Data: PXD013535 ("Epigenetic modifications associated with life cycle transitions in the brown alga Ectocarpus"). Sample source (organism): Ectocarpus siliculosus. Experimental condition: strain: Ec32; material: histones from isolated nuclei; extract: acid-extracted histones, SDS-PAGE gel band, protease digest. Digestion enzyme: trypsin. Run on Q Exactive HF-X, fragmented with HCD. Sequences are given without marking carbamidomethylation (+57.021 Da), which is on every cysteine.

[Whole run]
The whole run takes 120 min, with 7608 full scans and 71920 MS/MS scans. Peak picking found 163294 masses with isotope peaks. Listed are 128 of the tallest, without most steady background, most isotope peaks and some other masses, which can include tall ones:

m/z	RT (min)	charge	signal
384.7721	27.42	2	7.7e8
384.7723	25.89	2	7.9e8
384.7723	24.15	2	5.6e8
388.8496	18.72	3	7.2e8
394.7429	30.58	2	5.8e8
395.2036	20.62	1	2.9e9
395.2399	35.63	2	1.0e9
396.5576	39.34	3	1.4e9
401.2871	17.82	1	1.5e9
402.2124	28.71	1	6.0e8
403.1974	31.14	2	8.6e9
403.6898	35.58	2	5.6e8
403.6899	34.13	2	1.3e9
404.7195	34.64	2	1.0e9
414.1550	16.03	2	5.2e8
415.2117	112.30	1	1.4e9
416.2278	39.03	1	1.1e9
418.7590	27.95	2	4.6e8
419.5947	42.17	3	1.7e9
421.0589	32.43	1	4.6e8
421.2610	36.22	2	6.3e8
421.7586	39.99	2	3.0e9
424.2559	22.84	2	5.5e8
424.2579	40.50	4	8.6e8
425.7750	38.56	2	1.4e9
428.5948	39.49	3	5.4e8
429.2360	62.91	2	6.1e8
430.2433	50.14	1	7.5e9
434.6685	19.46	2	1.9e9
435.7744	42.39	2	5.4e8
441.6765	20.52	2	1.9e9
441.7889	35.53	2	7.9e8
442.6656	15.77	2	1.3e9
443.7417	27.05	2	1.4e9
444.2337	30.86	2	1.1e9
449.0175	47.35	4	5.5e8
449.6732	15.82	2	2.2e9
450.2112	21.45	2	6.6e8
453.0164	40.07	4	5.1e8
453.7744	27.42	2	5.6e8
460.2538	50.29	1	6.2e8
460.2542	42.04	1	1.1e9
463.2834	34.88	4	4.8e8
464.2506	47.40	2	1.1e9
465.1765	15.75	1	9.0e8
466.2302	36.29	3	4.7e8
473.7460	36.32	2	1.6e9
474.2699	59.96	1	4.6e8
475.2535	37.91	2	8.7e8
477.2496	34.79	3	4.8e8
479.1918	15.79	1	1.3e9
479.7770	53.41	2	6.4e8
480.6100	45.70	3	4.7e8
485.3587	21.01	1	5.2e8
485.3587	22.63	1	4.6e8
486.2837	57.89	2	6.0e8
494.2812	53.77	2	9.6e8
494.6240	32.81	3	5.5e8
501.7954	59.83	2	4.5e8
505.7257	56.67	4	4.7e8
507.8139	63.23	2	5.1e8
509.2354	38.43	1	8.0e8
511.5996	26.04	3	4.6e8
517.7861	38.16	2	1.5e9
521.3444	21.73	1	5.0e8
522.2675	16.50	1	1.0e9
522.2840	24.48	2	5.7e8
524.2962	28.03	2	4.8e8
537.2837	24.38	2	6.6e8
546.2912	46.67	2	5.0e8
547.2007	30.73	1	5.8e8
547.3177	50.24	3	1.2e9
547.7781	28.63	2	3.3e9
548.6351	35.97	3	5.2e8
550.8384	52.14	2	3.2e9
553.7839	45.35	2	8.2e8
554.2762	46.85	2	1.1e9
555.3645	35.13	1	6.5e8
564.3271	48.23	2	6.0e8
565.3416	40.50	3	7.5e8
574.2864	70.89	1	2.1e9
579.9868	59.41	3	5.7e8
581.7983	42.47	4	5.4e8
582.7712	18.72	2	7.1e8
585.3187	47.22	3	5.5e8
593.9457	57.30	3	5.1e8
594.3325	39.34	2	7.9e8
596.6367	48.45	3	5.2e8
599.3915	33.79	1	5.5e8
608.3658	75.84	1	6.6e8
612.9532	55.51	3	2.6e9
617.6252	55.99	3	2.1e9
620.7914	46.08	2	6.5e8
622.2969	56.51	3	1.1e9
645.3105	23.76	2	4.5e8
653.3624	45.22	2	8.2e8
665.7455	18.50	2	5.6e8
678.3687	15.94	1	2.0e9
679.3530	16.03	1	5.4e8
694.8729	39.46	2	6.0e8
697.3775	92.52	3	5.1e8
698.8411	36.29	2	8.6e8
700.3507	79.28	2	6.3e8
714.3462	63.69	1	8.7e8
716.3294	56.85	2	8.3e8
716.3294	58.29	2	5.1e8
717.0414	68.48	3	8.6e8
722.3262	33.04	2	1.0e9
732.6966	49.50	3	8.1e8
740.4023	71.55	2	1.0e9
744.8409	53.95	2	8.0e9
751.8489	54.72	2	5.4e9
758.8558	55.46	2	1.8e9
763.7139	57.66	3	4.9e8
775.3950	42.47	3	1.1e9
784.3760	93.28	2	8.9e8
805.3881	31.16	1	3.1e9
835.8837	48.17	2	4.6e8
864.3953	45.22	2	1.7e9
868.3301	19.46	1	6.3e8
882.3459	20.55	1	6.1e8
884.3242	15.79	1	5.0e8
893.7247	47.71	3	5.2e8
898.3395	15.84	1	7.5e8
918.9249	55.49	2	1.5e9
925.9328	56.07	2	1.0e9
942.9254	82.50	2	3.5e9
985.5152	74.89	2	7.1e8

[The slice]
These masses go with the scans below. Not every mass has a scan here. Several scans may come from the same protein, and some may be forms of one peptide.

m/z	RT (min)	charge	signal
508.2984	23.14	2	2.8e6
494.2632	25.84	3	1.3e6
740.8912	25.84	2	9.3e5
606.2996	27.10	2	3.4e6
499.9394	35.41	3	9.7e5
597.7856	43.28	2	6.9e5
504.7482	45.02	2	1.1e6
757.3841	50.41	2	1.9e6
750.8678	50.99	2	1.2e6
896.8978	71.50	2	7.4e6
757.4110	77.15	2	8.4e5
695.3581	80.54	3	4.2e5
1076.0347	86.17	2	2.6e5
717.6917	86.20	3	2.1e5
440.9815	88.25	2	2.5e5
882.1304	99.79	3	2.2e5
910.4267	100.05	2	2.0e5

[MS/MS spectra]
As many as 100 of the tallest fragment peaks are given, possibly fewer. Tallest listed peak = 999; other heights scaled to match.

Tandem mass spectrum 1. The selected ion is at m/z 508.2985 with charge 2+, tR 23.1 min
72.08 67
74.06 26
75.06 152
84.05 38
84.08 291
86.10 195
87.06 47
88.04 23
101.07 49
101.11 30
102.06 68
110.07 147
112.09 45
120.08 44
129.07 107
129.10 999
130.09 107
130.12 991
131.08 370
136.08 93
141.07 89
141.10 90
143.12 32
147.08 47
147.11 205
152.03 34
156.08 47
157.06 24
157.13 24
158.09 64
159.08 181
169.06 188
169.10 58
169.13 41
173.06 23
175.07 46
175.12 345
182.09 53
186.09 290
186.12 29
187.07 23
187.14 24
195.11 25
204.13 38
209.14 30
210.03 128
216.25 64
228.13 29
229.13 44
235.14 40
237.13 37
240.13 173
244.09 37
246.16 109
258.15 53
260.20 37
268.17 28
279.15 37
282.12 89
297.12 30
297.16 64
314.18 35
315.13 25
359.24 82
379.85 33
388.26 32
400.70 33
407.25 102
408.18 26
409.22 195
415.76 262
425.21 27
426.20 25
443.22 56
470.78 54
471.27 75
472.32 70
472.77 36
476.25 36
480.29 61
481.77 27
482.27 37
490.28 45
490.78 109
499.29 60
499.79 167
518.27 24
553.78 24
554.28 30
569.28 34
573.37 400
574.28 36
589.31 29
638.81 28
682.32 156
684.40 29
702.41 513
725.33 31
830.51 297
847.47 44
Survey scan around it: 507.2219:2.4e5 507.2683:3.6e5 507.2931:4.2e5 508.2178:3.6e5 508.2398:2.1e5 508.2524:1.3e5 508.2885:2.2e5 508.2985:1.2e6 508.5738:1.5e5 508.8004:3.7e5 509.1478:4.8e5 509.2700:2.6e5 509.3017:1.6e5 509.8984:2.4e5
Suggested sequence: GQKETLIAR [99%]
Source protein: Probable membrane-associated 30 kDa protein, chloroplast (Esi_0211_0017, D7FR71)
Marked peaks: y6 702.41, y5 573.37, y1 175.12, y7 830.51, Imm-K-NH3 84.08, b2 186.09, y7++ 415.76, Imm-L/I 86.10, b2-NH3 169.06, parent-NH3++ 499.79, y2 246.16, y3 359.24, y8-NH3++ 471.27, y4 472.32, Imm-E 102.06, b3-NH3 297.16, a2 158.09, b4 443.22, y8-H2O++ 470.78, Imm-Q 101.07, Imm-R-NH3 112.09, y2-NH3 229.13, Imm-E-H2O 84.05, b3 314.18, Imm-K 101.11, y6-H2O 684.40, b4-H2O 425.21, Imm-T 74.06, b4-NH3 426.20

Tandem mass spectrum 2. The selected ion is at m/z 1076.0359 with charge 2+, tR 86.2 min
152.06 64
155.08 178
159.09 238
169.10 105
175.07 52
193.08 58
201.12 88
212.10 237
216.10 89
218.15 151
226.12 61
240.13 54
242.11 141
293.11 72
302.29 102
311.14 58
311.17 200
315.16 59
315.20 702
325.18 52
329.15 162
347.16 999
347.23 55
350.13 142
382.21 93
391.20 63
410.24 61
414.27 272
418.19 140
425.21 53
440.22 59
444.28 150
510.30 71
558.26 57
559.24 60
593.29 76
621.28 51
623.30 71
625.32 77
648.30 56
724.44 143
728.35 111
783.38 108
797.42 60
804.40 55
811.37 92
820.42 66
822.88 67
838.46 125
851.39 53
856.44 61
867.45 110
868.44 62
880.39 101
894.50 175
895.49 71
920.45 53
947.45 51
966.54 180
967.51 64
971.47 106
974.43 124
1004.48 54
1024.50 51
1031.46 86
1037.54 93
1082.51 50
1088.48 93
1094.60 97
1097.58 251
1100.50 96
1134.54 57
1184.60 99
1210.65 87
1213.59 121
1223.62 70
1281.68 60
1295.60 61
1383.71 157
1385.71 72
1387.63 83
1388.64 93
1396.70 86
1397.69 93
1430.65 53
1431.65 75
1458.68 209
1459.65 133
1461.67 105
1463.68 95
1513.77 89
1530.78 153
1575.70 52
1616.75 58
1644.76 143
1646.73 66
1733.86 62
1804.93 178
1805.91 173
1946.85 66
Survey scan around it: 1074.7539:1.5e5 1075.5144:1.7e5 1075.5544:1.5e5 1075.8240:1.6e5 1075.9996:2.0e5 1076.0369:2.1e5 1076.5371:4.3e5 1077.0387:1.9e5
Suggested sequence: YEGASLFGLLEDKPAAAAPGSS [99%]
Source protein: NAD(P)-binding domain-containing protein (Esi_0047_0087, D7G2A4)
Marked peaks: y4 347.16, int. PAAA 311.17, b18 1804.93, y4-H2O 329.15, y15 1383.71, y16 1530.78, b3 350.13, int. PGS 242.11, y5 418.19, y13 1213.59, y9 728.35, b17++ 867.45, y11 971.47, y12 1100.50, int. PAAAA 382.21, int. GAS 216.10, y16-NH3 1513.77, a6 593.29, b2 293.11, b17 1733.86, int. APG 226.12, y10 856.44, b12 1295.60, y2 193.08, int. PAA 240.13, b9-H2O 920.45, y2-H2O 175.07, b6 621.28, y12-H2O 1082.51

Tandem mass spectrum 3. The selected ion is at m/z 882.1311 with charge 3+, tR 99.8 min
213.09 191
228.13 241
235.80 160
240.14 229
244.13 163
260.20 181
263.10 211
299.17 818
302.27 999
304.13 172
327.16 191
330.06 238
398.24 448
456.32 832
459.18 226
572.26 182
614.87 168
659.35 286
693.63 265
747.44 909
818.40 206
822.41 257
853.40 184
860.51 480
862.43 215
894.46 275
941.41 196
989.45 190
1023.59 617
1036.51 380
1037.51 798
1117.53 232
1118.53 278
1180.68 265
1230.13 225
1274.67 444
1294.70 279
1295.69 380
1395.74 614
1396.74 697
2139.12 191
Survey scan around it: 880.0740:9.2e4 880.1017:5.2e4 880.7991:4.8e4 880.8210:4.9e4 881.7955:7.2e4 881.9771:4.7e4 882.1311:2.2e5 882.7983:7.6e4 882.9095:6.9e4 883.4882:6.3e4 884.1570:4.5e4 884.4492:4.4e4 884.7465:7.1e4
Suggested sequence: AVQVFNPDYTITN(deam)GVYLGSFPVLK picked at isotope +1 [90%]
Source protein: Plastid lipid-associated protein/fibrillin conserved domain-containing protein (Esi_0177_0019, D7FN82)
Marked peaks: y7 747.44, y4 456.32, b3 299.17, y13 M+1 1396.74, y9 1023.59, y13 1395.74, y8 860.51, b4 398.24, b6 659.35, y12 1294.70, b10-H2O M+1 1118.53, int. VQ 228.13, b10-H2O 1117.53, int. PD 213.09, y2 260.20

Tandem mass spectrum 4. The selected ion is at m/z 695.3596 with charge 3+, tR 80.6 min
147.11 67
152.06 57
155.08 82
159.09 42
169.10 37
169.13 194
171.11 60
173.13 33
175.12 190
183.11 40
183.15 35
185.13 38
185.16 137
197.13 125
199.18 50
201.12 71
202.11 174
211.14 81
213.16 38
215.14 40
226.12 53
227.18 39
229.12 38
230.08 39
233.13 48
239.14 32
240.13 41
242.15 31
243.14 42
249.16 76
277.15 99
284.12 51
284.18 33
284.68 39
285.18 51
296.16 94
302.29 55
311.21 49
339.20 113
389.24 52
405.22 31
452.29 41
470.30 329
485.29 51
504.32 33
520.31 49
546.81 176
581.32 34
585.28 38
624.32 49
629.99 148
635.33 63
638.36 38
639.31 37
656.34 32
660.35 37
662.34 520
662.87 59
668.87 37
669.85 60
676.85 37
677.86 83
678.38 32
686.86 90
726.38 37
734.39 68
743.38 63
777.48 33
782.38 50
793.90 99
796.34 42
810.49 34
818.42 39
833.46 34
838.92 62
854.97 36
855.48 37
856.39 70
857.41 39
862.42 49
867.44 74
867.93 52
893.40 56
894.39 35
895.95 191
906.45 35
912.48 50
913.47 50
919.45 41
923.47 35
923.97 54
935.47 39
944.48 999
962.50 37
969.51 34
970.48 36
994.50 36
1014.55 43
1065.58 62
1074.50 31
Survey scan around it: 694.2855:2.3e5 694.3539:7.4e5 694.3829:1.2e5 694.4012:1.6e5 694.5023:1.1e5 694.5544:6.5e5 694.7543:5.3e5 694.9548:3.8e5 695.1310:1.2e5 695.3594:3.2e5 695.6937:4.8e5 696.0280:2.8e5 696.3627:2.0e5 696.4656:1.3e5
Suggested sequence: VPPGFTFMDISDRYVIAR [99%]
Source protein: Plastid lipid-associated protein/fibrillin conserved domain-containing protein (Esi_0177_0019, D7FN82)
Marked peaks: y16++ 944.48, y17+++ 662.34, a2 169.13, y15++ 895.95, y1 175.12, y9++ 546.81, y16+++ 629.99, b2 197.13, y13++ 793.90, y14++ 867.44, y12++ 743.38, y11++ 669.85, y6++ 389.24, y16-H2O++ 935.47, y8-NH3 962.50, y6 777.48

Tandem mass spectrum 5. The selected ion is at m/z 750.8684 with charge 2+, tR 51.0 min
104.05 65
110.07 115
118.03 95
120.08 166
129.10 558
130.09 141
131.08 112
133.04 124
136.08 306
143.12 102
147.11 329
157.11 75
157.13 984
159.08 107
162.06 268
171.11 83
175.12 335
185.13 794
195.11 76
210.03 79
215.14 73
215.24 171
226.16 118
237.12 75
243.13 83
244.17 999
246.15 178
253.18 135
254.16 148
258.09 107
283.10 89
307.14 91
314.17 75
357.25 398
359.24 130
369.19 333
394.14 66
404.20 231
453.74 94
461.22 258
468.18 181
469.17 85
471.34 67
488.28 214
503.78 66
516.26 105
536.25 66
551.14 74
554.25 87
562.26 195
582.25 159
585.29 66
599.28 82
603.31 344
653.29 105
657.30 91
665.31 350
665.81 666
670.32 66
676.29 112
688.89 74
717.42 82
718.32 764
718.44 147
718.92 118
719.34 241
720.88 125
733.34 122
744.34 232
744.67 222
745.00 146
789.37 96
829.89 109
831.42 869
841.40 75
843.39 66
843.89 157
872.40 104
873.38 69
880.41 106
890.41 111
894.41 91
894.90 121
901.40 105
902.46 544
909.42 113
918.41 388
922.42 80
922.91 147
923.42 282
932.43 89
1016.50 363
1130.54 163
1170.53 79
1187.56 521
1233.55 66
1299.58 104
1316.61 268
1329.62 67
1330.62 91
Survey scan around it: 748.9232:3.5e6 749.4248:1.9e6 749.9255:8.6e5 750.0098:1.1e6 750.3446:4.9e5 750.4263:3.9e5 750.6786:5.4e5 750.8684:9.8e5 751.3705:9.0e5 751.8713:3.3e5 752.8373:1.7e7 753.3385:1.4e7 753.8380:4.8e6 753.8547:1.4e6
Suggested sequence: ALEGNNAIDDELAR [99%]
Source protein: Probable membrane-associated 30 kDa protein, chloroplast (Esi_0211_0017, D7FR71)
Marked peaks: a2 157.13, y7 831.42, b2 185.13, y8 902.46, y11 1187.56, y9 1016.50, y5 603.31, y1 175.12, y12 1316.61, y4 488.28, y2 246.15, y10 1130.54, b6-NH3 582.25, y3 359.24, b9-H2O 880.41, b7-NH3 653.29, y12-NH3 1299.58, b6 599.28, y11-NH3 1170.53, y1-H2O 157.11, b3 314.17, b7 670.32

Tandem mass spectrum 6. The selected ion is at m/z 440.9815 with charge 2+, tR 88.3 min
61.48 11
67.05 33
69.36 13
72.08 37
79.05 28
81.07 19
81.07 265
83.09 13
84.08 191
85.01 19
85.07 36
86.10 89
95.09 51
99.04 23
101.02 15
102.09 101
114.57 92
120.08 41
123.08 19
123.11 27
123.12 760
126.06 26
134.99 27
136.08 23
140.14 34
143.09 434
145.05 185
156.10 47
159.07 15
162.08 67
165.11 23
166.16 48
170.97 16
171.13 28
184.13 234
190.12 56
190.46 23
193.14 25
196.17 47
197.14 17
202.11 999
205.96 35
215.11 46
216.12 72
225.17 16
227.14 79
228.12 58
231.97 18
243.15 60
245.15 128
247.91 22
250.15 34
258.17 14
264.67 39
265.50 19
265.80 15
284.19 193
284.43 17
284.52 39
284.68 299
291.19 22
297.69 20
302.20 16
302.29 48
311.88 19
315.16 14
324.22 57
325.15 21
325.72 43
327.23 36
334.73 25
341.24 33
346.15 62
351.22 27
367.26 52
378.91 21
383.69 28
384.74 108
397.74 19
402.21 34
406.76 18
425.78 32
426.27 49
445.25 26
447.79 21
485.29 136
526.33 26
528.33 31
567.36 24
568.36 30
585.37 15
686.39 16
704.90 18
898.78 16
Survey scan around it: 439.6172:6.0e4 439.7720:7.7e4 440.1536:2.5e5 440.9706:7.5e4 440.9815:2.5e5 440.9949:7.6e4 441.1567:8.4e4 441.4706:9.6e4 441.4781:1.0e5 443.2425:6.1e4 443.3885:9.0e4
Suggested sequence: unidentified

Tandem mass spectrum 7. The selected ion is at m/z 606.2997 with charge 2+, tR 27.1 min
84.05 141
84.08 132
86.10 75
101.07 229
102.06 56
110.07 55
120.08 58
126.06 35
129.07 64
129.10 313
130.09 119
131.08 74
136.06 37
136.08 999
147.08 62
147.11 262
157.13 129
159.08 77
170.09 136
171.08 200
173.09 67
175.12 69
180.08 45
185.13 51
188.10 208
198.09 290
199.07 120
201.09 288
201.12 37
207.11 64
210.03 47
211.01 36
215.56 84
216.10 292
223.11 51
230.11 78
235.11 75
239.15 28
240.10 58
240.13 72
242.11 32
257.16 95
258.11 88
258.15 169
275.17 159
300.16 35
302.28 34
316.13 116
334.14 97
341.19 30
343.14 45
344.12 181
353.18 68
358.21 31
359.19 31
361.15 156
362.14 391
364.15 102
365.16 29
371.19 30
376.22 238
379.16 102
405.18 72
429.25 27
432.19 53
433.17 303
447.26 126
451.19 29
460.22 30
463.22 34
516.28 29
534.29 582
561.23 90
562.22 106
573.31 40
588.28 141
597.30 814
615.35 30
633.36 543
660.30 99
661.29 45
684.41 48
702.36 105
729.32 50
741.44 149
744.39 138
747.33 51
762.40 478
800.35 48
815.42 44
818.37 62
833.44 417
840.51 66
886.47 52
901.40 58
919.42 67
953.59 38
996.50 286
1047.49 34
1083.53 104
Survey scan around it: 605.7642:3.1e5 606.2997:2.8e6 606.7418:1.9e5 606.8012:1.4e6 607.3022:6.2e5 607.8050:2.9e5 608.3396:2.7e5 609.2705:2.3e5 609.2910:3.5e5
Suggested sequence: QSYAEVSATQK [99%]
Source protein: Probable membrane-associated 30 kDa protein, chloroplast (Esi_0211_0017, D7FR71)
Marked peaks: Imm-Y 136.08, parent-H2O++ 597.30, y5 534.29, y6 633.36, y7 762.40, y8 833.44, b3-NH3 362.14, y1-H2O 129.10, b4-NH3 433.17, b2 216.10, b2-H2O 198.09, int. AE 201.09, y9 996.50, y1 147.11, y3 376.22, a1 101.07, a2 188.10, y2-NH3 258.15, y2 275.17, b3-H2O 361.15, Imm-E-H2O 84.05, y7-H2O 744.39, Imm-K-NH3 84.08, y4 447.26, b2-NH3 199.07, y1-NH3 130.09, b5-NH3 562.22, y10 1083.53, b3 379.16, int. YAE 364.15, b6-H2O 660.30, y2-H2O 257.16, b5-H2O 561.23, int. TQ 230.11, int. SA 159.08, int. YA 235.11, int. SA-CO 131.08, int. AT 173.09, b9-H2O 919.42, int. YA-CO 207.11, b8-H2O 818.37, Imm-E 102.06, b4-H2O 432.19, y8-H2O 815.42, int. AEV 300.16, int. YAEV 463.22, y3-H2O 358.21, y3-NH3 359.19, y6-H2O 615.35, int. SYAE 451.19, y5-H2O 516.28, y4-H2O 429.25

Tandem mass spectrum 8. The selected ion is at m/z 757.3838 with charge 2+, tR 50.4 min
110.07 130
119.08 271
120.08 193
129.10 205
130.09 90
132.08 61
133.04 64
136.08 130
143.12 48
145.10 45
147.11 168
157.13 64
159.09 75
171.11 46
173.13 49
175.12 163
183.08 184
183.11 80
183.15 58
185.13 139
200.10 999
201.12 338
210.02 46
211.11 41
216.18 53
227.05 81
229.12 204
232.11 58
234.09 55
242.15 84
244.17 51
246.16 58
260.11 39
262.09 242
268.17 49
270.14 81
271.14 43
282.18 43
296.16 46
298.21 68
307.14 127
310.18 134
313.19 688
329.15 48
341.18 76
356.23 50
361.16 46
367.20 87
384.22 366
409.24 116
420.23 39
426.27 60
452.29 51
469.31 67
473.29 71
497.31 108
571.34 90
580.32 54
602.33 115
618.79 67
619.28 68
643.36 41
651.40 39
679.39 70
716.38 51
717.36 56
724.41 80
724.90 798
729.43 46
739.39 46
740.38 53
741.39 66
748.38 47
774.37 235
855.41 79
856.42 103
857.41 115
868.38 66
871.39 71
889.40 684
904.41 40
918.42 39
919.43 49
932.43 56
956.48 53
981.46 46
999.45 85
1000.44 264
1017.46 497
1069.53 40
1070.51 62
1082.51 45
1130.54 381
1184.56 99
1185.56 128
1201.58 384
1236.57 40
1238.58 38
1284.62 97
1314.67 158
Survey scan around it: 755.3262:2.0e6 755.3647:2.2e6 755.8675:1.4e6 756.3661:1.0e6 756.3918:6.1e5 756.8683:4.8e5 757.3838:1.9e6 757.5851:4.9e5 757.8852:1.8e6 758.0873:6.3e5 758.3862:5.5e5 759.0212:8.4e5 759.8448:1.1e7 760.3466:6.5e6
Suggested sequence: AQLALQN(deam)GDENLAR [99%]
Source protein: Probable membrane-associated 30 kDa protein, chloroplast (Esi_0211_0017, D7FR71)
Marked peaks: b2 200.10, b3 313.19, y8 889.40, y9 1017.46, y11 1201.58, y10 1130.54, b4 384.22, y9-NH3 1000.44, y7 774.37, b2-NH3 183.08, y1 175.12, y12 1314.67, int. LA 185.13, y11-NH3 M+1 1185.56, y5 602.33, b5 497.31, y11-NH3 1184.56, b4-NH3 367.20, y9-H2O 999.45, int. QL 242.15, y4 473.29, y8-H2O 871.39, int. LAL 298.21, a5 469.31, int. LA-CO 157.13, int. QLAL 426.27, y2 246.16, y6 717.36, a4 356.23, parent-H2O++ 748.38, b3-NH3 296.16

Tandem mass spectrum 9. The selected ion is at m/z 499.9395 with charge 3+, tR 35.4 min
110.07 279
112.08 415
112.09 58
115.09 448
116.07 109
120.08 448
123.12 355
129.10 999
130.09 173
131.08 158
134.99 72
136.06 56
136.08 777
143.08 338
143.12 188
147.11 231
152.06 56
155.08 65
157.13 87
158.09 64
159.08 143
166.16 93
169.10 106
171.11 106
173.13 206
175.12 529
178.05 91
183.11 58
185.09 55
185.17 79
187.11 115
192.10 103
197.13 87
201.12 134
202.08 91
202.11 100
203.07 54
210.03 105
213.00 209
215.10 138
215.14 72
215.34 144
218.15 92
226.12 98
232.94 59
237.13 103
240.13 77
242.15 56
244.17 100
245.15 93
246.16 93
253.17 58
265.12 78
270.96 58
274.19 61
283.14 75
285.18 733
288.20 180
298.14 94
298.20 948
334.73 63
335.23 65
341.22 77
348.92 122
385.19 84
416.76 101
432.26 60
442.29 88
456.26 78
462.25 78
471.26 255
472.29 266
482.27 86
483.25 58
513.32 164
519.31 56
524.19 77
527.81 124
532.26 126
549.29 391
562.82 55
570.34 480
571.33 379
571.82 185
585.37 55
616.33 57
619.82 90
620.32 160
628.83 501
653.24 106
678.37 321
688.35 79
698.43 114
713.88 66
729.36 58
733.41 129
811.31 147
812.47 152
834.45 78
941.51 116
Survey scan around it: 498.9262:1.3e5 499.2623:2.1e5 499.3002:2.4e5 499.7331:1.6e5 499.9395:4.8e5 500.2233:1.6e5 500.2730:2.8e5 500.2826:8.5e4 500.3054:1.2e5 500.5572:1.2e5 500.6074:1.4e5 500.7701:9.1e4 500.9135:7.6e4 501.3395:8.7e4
Suggested sequence: AAVDSLENKGPAVAR [99%]
Source protein: NAD(P)-binding domain-containing protein (Esi_0047_0087, D7G2A4)
Marked peaks: y1 175.12, y12++ 628.83, y6 570.34, a2 115.09, y11++ 571.33, b2 143.08, y13++ 678.37, y9++ 471.26, y5 513.32, y12-NH3++ 620.32, y8 812.47, y10++ 527.81, y9 941.51, y7 698.43, int. GPA 226.12, y2 246.16, y12-H2O++ 619.82, y9-H2O++ 462.25, y14++ 713.88, y1-NH3 158.09, Imm-R-NH3 112.09, b3 242.15, y11-NH3++ 562.82

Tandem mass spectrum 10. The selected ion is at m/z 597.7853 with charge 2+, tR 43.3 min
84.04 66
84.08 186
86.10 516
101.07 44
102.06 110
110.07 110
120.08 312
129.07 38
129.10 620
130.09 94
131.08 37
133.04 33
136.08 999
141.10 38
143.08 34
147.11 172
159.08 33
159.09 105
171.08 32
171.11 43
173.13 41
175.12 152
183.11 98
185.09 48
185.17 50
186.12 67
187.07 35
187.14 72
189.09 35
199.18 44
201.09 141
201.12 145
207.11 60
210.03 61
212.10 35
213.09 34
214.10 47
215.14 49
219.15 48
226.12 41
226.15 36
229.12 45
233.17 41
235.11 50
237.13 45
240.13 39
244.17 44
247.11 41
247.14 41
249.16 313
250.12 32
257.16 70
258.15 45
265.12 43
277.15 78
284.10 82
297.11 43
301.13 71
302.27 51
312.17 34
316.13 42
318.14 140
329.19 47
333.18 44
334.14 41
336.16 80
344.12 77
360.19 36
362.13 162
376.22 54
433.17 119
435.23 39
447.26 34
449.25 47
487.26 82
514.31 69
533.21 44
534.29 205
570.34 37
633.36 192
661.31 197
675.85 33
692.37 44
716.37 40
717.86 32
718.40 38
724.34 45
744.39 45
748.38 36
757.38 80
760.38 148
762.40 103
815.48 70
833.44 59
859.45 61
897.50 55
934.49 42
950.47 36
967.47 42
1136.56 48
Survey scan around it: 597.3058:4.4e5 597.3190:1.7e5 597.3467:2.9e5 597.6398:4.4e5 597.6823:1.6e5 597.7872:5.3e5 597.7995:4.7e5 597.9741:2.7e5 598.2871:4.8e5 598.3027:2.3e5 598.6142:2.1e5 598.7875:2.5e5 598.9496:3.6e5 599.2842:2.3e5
Relative to scan 7, this peptide measures about 17.03 Da lighter. Recurring here: scan 7's y1, y3, y4, y5, y6, y7 and y8. Shifted by that mass: scan 7's b3 to 362.13.
Suggested sequence: (pyro)-QSYAEVSATQK [99%]
Source protein: Probable membrane-associated 30 kDa protein, chloroplast (Esi_0211_0017, D7FR71)
Marked peaks: Imm-Y 136.08, y1-H2O 129.10, y5 534.29, y6 633.36, Imm-K-NH3 84.08, y1 147.11, b3 362.13, b4 433.17, Imm-E 102.06, y7 762.40, y1-NH3 130.09, b3-H2O 344.12, y2-H2O 257.16, a1 84.04, y8 833.44, y3 376.22, y7-H2O 744.39, y2-NH3 258.15, Imm-Q 101.07, a3 334.14, y4 447.26, a2 171.08

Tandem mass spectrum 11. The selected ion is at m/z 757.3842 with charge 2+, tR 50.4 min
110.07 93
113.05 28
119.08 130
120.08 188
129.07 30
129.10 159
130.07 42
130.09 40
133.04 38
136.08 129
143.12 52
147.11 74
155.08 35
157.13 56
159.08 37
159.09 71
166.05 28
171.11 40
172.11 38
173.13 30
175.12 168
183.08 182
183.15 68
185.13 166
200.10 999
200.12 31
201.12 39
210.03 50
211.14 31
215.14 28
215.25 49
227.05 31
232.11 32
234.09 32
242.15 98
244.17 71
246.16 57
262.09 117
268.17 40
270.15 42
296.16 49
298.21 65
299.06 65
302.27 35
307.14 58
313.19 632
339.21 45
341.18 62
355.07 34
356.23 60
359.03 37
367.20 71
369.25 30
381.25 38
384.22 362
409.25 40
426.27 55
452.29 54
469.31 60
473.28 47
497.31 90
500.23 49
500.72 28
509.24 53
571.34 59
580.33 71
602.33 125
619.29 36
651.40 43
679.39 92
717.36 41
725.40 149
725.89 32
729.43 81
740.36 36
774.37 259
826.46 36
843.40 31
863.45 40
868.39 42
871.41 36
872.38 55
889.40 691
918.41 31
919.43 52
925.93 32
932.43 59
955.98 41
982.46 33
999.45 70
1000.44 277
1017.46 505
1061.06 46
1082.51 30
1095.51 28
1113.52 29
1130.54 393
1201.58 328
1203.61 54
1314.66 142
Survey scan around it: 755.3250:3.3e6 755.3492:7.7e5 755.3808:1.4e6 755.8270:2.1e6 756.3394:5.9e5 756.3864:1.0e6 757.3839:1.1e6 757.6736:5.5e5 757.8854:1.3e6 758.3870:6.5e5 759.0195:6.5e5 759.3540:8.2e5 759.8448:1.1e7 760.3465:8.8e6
The same precursor as scan 8 and at about the same time. Recurring here: that scan's y5, y6, y7, y8, y9, y10, y11 and y12.
Suggested sequence: AQLALQN(deam)GDENLAR [99%]
Source protein: Probable membrane-associated 30 kDa protein, chloroplast (Esi_0211_0017, D7FR71)
Marked peaks: b2 200.10, y8 889.40, b3 313.19, y9 1017.46, y10 1130.54, b4 384.22, y11 1201.58, y9-NH3 1000.44, y7 774.37, b2-NH3 183.08, y1 175.12, int. LA 185.13, y12 1314.66, y5 602.33, int. QL 242.15, b5 497.31, b4-NH3 367.20, y9-H2O 999.45, int. LAL 298.21, a5 469.31, a4 356.23, y2 246.16, int. LA-CO 157.13, y8-NH3 872.38, int. QLAL 426.27, y9++ 509.24, b3-NH3 296.16, y9-H2O++ 500.23, y4 473.28, y6 717.36, a2 172.11, y10-NH3 1113.52, y9-NH3++ 500.72

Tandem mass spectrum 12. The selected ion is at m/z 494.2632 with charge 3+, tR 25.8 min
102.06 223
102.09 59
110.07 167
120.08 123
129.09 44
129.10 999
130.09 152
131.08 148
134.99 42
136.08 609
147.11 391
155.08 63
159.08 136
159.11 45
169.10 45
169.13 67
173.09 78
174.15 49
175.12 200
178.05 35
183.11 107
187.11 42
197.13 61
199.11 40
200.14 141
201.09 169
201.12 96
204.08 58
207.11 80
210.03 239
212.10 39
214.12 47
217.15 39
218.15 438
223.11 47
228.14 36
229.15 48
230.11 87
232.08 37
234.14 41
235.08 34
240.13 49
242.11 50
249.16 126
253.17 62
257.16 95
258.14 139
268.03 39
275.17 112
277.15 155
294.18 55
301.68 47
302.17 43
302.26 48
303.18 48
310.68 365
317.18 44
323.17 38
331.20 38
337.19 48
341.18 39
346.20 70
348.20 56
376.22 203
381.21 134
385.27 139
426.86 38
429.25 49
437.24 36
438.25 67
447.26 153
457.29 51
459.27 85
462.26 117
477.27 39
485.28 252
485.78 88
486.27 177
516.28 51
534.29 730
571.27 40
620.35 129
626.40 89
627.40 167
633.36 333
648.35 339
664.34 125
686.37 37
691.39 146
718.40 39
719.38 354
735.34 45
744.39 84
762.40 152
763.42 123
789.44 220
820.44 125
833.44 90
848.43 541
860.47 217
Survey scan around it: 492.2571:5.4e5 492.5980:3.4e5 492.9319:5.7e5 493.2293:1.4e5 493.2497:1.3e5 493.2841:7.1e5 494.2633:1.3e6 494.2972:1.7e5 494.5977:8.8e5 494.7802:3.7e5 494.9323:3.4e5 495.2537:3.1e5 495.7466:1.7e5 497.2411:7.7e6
Compared with scan 7, this peptide measures about 269.18 Da heavier. The peaks in common include scan 7's y1, y2, y3, y4, y5, y6, y7 and y8. Shifted by that mass: that scan's b2 to 485.28 (b4 here), b3 to 648.35 (b5 here).
Suggested sequence: IRQSYAEVSATQK [99%]
Source protein: Probable membrane-associated 30 kDa protein, chloroplast (Esi_0211_0017, D7FR71)
Marked peaks: y1-H2O 129.10, y5 534.29, Imm-Y 136.08, b7 848.43, y1 147.11, b6 719.38, b5 648.35, y6 633.36, b4 485.28, Imm-E 102.06, y3 376.22, y4 447.26, y1-NH3 130.09, y7 762.40, a6 691.39, y2-NH3 258.14, a5 620.35, a7 820.44, y2 275.17, y2-H2O 257.16, y8 833.44, y7-H2O 744.39, b2-NH3 253.17, a4 457.29, y5-H2O 516.28, y4-H2O 429.25, y6++ 317.18

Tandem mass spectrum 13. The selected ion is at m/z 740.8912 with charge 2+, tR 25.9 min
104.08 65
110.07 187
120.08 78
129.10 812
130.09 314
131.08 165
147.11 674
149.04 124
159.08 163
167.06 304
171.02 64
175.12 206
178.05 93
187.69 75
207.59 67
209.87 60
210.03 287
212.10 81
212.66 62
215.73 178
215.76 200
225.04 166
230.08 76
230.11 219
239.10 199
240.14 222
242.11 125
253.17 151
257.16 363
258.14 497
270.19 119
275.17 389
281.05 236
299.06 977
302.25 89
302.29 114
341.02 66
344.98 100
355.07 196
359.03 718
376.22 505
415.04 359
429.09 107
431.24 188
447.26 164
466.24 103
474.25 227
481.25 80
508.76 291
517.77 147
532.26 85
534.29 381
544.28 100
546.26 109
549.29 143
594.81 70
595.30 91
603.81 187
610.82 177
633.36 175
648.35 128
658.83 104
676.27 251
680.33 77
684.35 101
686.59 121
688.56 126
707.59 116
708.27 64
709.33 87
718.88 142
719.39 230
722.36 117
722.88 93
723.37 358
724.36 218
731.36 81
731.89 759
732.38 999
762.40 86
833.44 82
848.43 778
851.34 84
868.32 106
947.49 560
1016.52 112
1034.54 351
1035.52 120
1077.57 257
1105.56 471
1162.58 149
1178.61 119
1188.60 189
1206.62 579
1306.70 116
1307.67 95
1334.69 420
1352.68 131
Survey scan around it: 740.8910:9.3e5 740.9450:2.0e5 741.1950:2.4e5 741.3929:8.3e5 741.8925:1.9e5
Same neutral mass as scan 12, in a different charge state and at about the same time. Shared peaks include scan 12's y1, y2, y3, y4, y5, y6, y7 and y8.
Suggested sequence: IRQSYAEVSATQK [99%]
Source protein: Probable membrane-associated 30 kDa protein, chloroplast (Esi_0211_0017, D7FR71)
Marked peaks: parent-NH3++ 732.38, y1-H2O 129.10, b7 848.43, parent-H2O++ 731.89, y1 147.11, b11 1206.62, b8 947.49, y3 376.22, y2-NH3 258.14, b10 1105.56, b12 1334.69, y2 275.17, y5 534.29, y2-H2O 257.16, b9 1034.54, y1-NH3 130.09, b9-H2O++ 508.76, a10 1077.57, b6 719.39, b8++ 474.25, int. TQ 230.11, b11-H2O 1188.60, b11++ 603.81, y6 633.36, int. SA-CO 131.08, y4 447.26, int. SA 159.08, b2-NH3 253.17, b9++ 517.77, b5 648.35, b2 270.19, b9-H2O 1016.52, b12-H2O++ 658.83, y12++ 684.35, b10-H2O++ 544.28, b11-NH3++ 595.30, y7 762.40, y8 833.44, int. TQ-H2O 212.10, b11-H2O++ 594.81

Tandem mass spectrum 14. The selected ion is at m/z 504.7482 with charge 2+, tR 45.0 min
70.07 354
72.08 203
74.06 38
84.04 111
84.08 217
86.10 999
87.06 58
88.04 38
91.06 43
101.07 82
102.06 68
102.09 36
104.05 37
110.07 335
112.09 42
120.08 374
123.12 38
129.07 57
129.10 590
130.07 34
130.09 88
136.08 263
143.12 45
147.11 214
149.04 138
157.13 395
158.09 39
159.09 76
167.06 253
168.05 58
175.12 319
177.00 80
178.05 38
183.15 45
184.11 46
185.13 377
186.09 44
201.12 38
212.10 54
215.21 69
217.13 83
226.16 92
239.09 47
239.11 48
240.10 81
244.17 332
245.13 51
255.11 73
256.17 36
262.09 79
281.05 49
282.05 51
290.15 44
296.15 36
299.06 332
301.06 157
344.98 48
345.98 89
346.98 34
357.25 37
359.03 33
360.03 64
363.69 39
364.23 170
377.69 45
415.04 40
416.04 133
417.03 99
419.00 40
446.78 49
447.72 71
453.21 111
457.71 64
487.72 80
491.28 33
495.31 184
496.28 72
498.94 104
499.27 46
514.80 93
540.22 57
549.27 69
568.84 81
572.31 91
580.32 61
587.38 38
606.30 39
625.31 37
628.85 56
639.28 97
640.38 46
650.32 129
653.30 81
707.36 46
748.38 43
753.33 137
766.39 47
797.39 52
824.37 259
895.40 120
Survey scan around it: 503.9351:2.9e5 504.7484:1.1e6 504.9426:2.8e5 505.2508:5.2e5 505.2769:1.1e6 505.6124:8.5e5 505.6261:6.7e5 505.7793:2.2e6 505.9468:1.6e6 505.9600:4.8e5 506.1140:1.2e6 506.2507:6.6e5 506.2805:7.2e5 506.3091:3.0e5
Suggested sequence: LAANWYDR [99%]
Source protein: Probable membrane-associated 30 kDa protein, chloroplast (Esi_0211_0017, D7FR71)
Marked peaks: Imm-L/I 86.10, a2 157.13, b2 185.13, y1 175.12, Imm-Y 136.08, y6 824.37, y5 753.33, y7 895.40, y3 453.21, y4 639.28, Imm-W 159.09, Imm-N 87.06, y2 290.15, Imm-R-NH3 112.09, y1-NH3 158.09, Imm-D 88.04, b3 256.17

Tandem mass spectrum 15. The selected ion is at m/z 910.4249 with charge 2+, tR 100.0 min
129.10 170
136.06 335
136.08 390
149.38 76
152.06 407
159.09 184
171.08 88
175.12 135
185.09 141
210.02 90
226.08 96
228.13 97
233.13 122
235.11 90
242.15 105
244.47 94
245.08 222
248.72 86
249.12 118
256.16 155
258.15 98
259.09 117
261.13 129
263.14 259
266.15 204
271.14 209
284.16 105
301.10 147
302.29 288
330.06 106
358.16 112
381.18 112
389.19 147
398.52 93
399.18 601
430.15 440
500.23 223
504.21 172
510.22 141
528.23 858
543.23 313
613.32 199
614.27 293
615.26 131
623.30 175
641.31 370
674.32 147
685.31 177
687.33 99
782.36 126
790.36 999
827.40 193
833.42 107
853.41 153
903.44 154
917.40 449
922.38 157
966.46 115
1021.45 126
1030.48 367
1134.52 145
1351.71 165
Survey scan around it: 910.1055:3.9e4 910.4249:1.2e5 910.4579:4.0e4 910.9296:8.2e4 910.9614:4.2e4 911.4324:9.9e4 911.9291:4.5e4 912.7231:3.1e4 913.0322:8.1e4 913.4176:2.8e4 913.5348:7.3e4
Suggested sequence: no peptide assigned

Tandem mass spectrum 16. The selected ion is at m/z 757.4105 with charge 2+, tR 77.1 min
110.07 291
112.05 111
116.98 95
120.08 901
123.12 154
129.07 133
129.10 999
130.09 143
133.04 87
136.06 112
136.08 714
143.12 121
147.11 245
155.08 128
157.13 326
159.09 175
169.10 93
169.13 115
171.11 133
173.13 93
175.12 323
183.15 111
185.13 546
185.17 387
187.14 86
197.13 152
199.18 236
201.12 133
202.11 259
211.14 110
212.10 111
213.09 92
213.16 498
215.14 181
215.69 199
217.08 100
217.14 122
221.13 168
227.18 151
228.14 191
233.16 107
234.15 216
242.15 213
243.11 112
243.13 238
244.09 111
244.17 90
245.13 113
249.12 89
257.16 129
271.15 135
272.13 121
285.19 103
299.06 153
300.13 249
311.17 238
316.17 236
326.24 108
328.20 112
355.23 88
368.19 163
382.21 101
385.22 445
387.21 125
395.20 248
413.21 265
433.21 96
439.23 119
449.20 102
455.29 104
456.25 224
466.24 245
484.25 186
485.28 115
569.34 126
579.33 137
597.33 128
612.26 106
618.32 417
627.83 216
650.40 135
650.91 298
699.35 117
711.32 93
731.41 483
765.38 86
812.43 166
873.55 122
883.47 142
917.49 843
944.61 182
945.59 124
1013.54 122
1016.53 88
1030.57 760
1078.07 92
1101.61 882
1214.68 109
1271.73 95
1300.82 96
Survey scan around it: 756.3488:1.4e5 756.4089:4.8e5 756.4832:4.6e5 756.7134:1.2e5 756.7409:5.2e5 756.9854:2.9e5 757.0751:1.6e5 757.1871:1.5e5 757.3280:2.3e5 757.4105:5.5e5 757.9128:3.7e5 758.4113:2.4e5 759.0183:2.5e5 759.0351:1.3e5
Suggested sequence: GAGGGLALWLRQDTV [99%]
Source protein: Plastid lipid-associated protein/fibrillin conserved domain-containing protein (Esi_0177_0019, D7FN82)
Marked peaks: y9 1101.61, y7 917.49, y8 1030.57, y6 731.41, a6 385.22, y5 618.32, b6 413.21, b5 300.13, b6-H2O 395.20, b7-H2O 466.24, int. GLA 242.15, int. GGL 228.14, b7 484.25, Imm-W 159.09, b8-H2O 579.33, b2 129.07, y2-H2O 201.12, b8 597.33, a8 569.34, y8-NH3 1013.54, a5 272.13, b4 243.11, y10 1214.68, y11 1271.73, int. GLAL 355.23

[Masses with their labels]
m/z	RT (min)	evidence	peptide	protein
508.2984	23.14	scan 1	GQKETLIAR	Probable membrane-associated 30 kDa protein, chloroplast (D7FR71)
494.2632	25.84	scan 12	IRQSYAEVSATQK	Probable membrane-associated 30 kDa protein, chloroplast (D7FR71)
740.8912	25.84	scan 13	IRQSYAEVSATQK	Probable membrane-associated 30 kDa protein, chloroplast (D7FR71)
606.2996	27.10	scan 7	QSYAEVSATQK	Probable membrane-associated 30 kDa protein, chloroplast (D7FR71)
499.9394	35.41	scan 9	AAVDSLENKGPAVAR	NAD(P)-binding domain-containing protein (D7G2A4)
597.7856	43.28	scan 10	(pyro)-QSYAEVSATQK	Probable membrane-associated 30 kDa protein, chloroplast (D7FR71)
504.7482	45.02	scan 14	LAANWYDR	Probable membrane-associated 30 kDa protein, chloroplast (D7FR71)
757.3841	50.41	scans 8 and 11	AQLALQN(deam)GDENLAR	Probable membrane-associated 30 kDa protein, chloroplast (D7FR71)
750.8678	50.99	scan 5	ALEGNNAIDDELAR	Probable membrane-associated 30 kDa protein, chloroplast (D7FR71)
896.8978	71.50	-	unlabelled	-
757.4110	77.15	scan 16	GAGGGLALWLRQDTV	Plastid lipid-associated protein/fibrillin conserved domain-containing protein (D7FN82)
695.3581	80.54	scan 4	VPPGFTFMDISDRYVIAR	Plastid lipid-associated protein/fibrillin conserved domain-containing protein (D7FN82)
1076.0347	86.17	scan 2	YEGASLFGLLEDKPAAAAPGSS	NAD(P)-binding domain-containing protein (D7G2A4)
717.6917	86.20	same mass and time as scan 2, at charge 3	YEGASLFGLLEDKPAAAAPGSS	NAD(P)-binding domain-containing protein (D7G2A4)
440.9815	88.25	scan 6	unlabelled	-
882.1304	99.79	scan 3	AVQVFNPDYTITN(deam)GVYLGSFPVLK picked at isotope +1	Plastid lipid-associated protein/fibrillin conserved domain-containing protein (D7FN82)
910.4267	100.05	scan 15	unlabelled	-

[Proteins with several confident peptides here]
- Scans 1, 5, 7, 8, 10, 11, 12, 13 and 14: 6 peptides of Probable membrane-associated 30 kDa protein, chloroplast (Esi_0211_0017, D7FR71). These scans cover residues 173-185, 197-218, 264-272 and 332-345 of its 384 residues.
- Scans 2 and 9: 2 peptides of NAD(P)-binding domain-containing protein (Esi_0047_0087, D7G2A4). These scans cover residues 189-225 of its 225 residues.
- Scans 3, 4 and 16: 3 peptides of Plastid lipid-associated protein/fibrillin conserved domain-containing protein (Esi_0177_0019, D7FN82). These scans cover residues 154-177 and 214-246 of its 246 residues.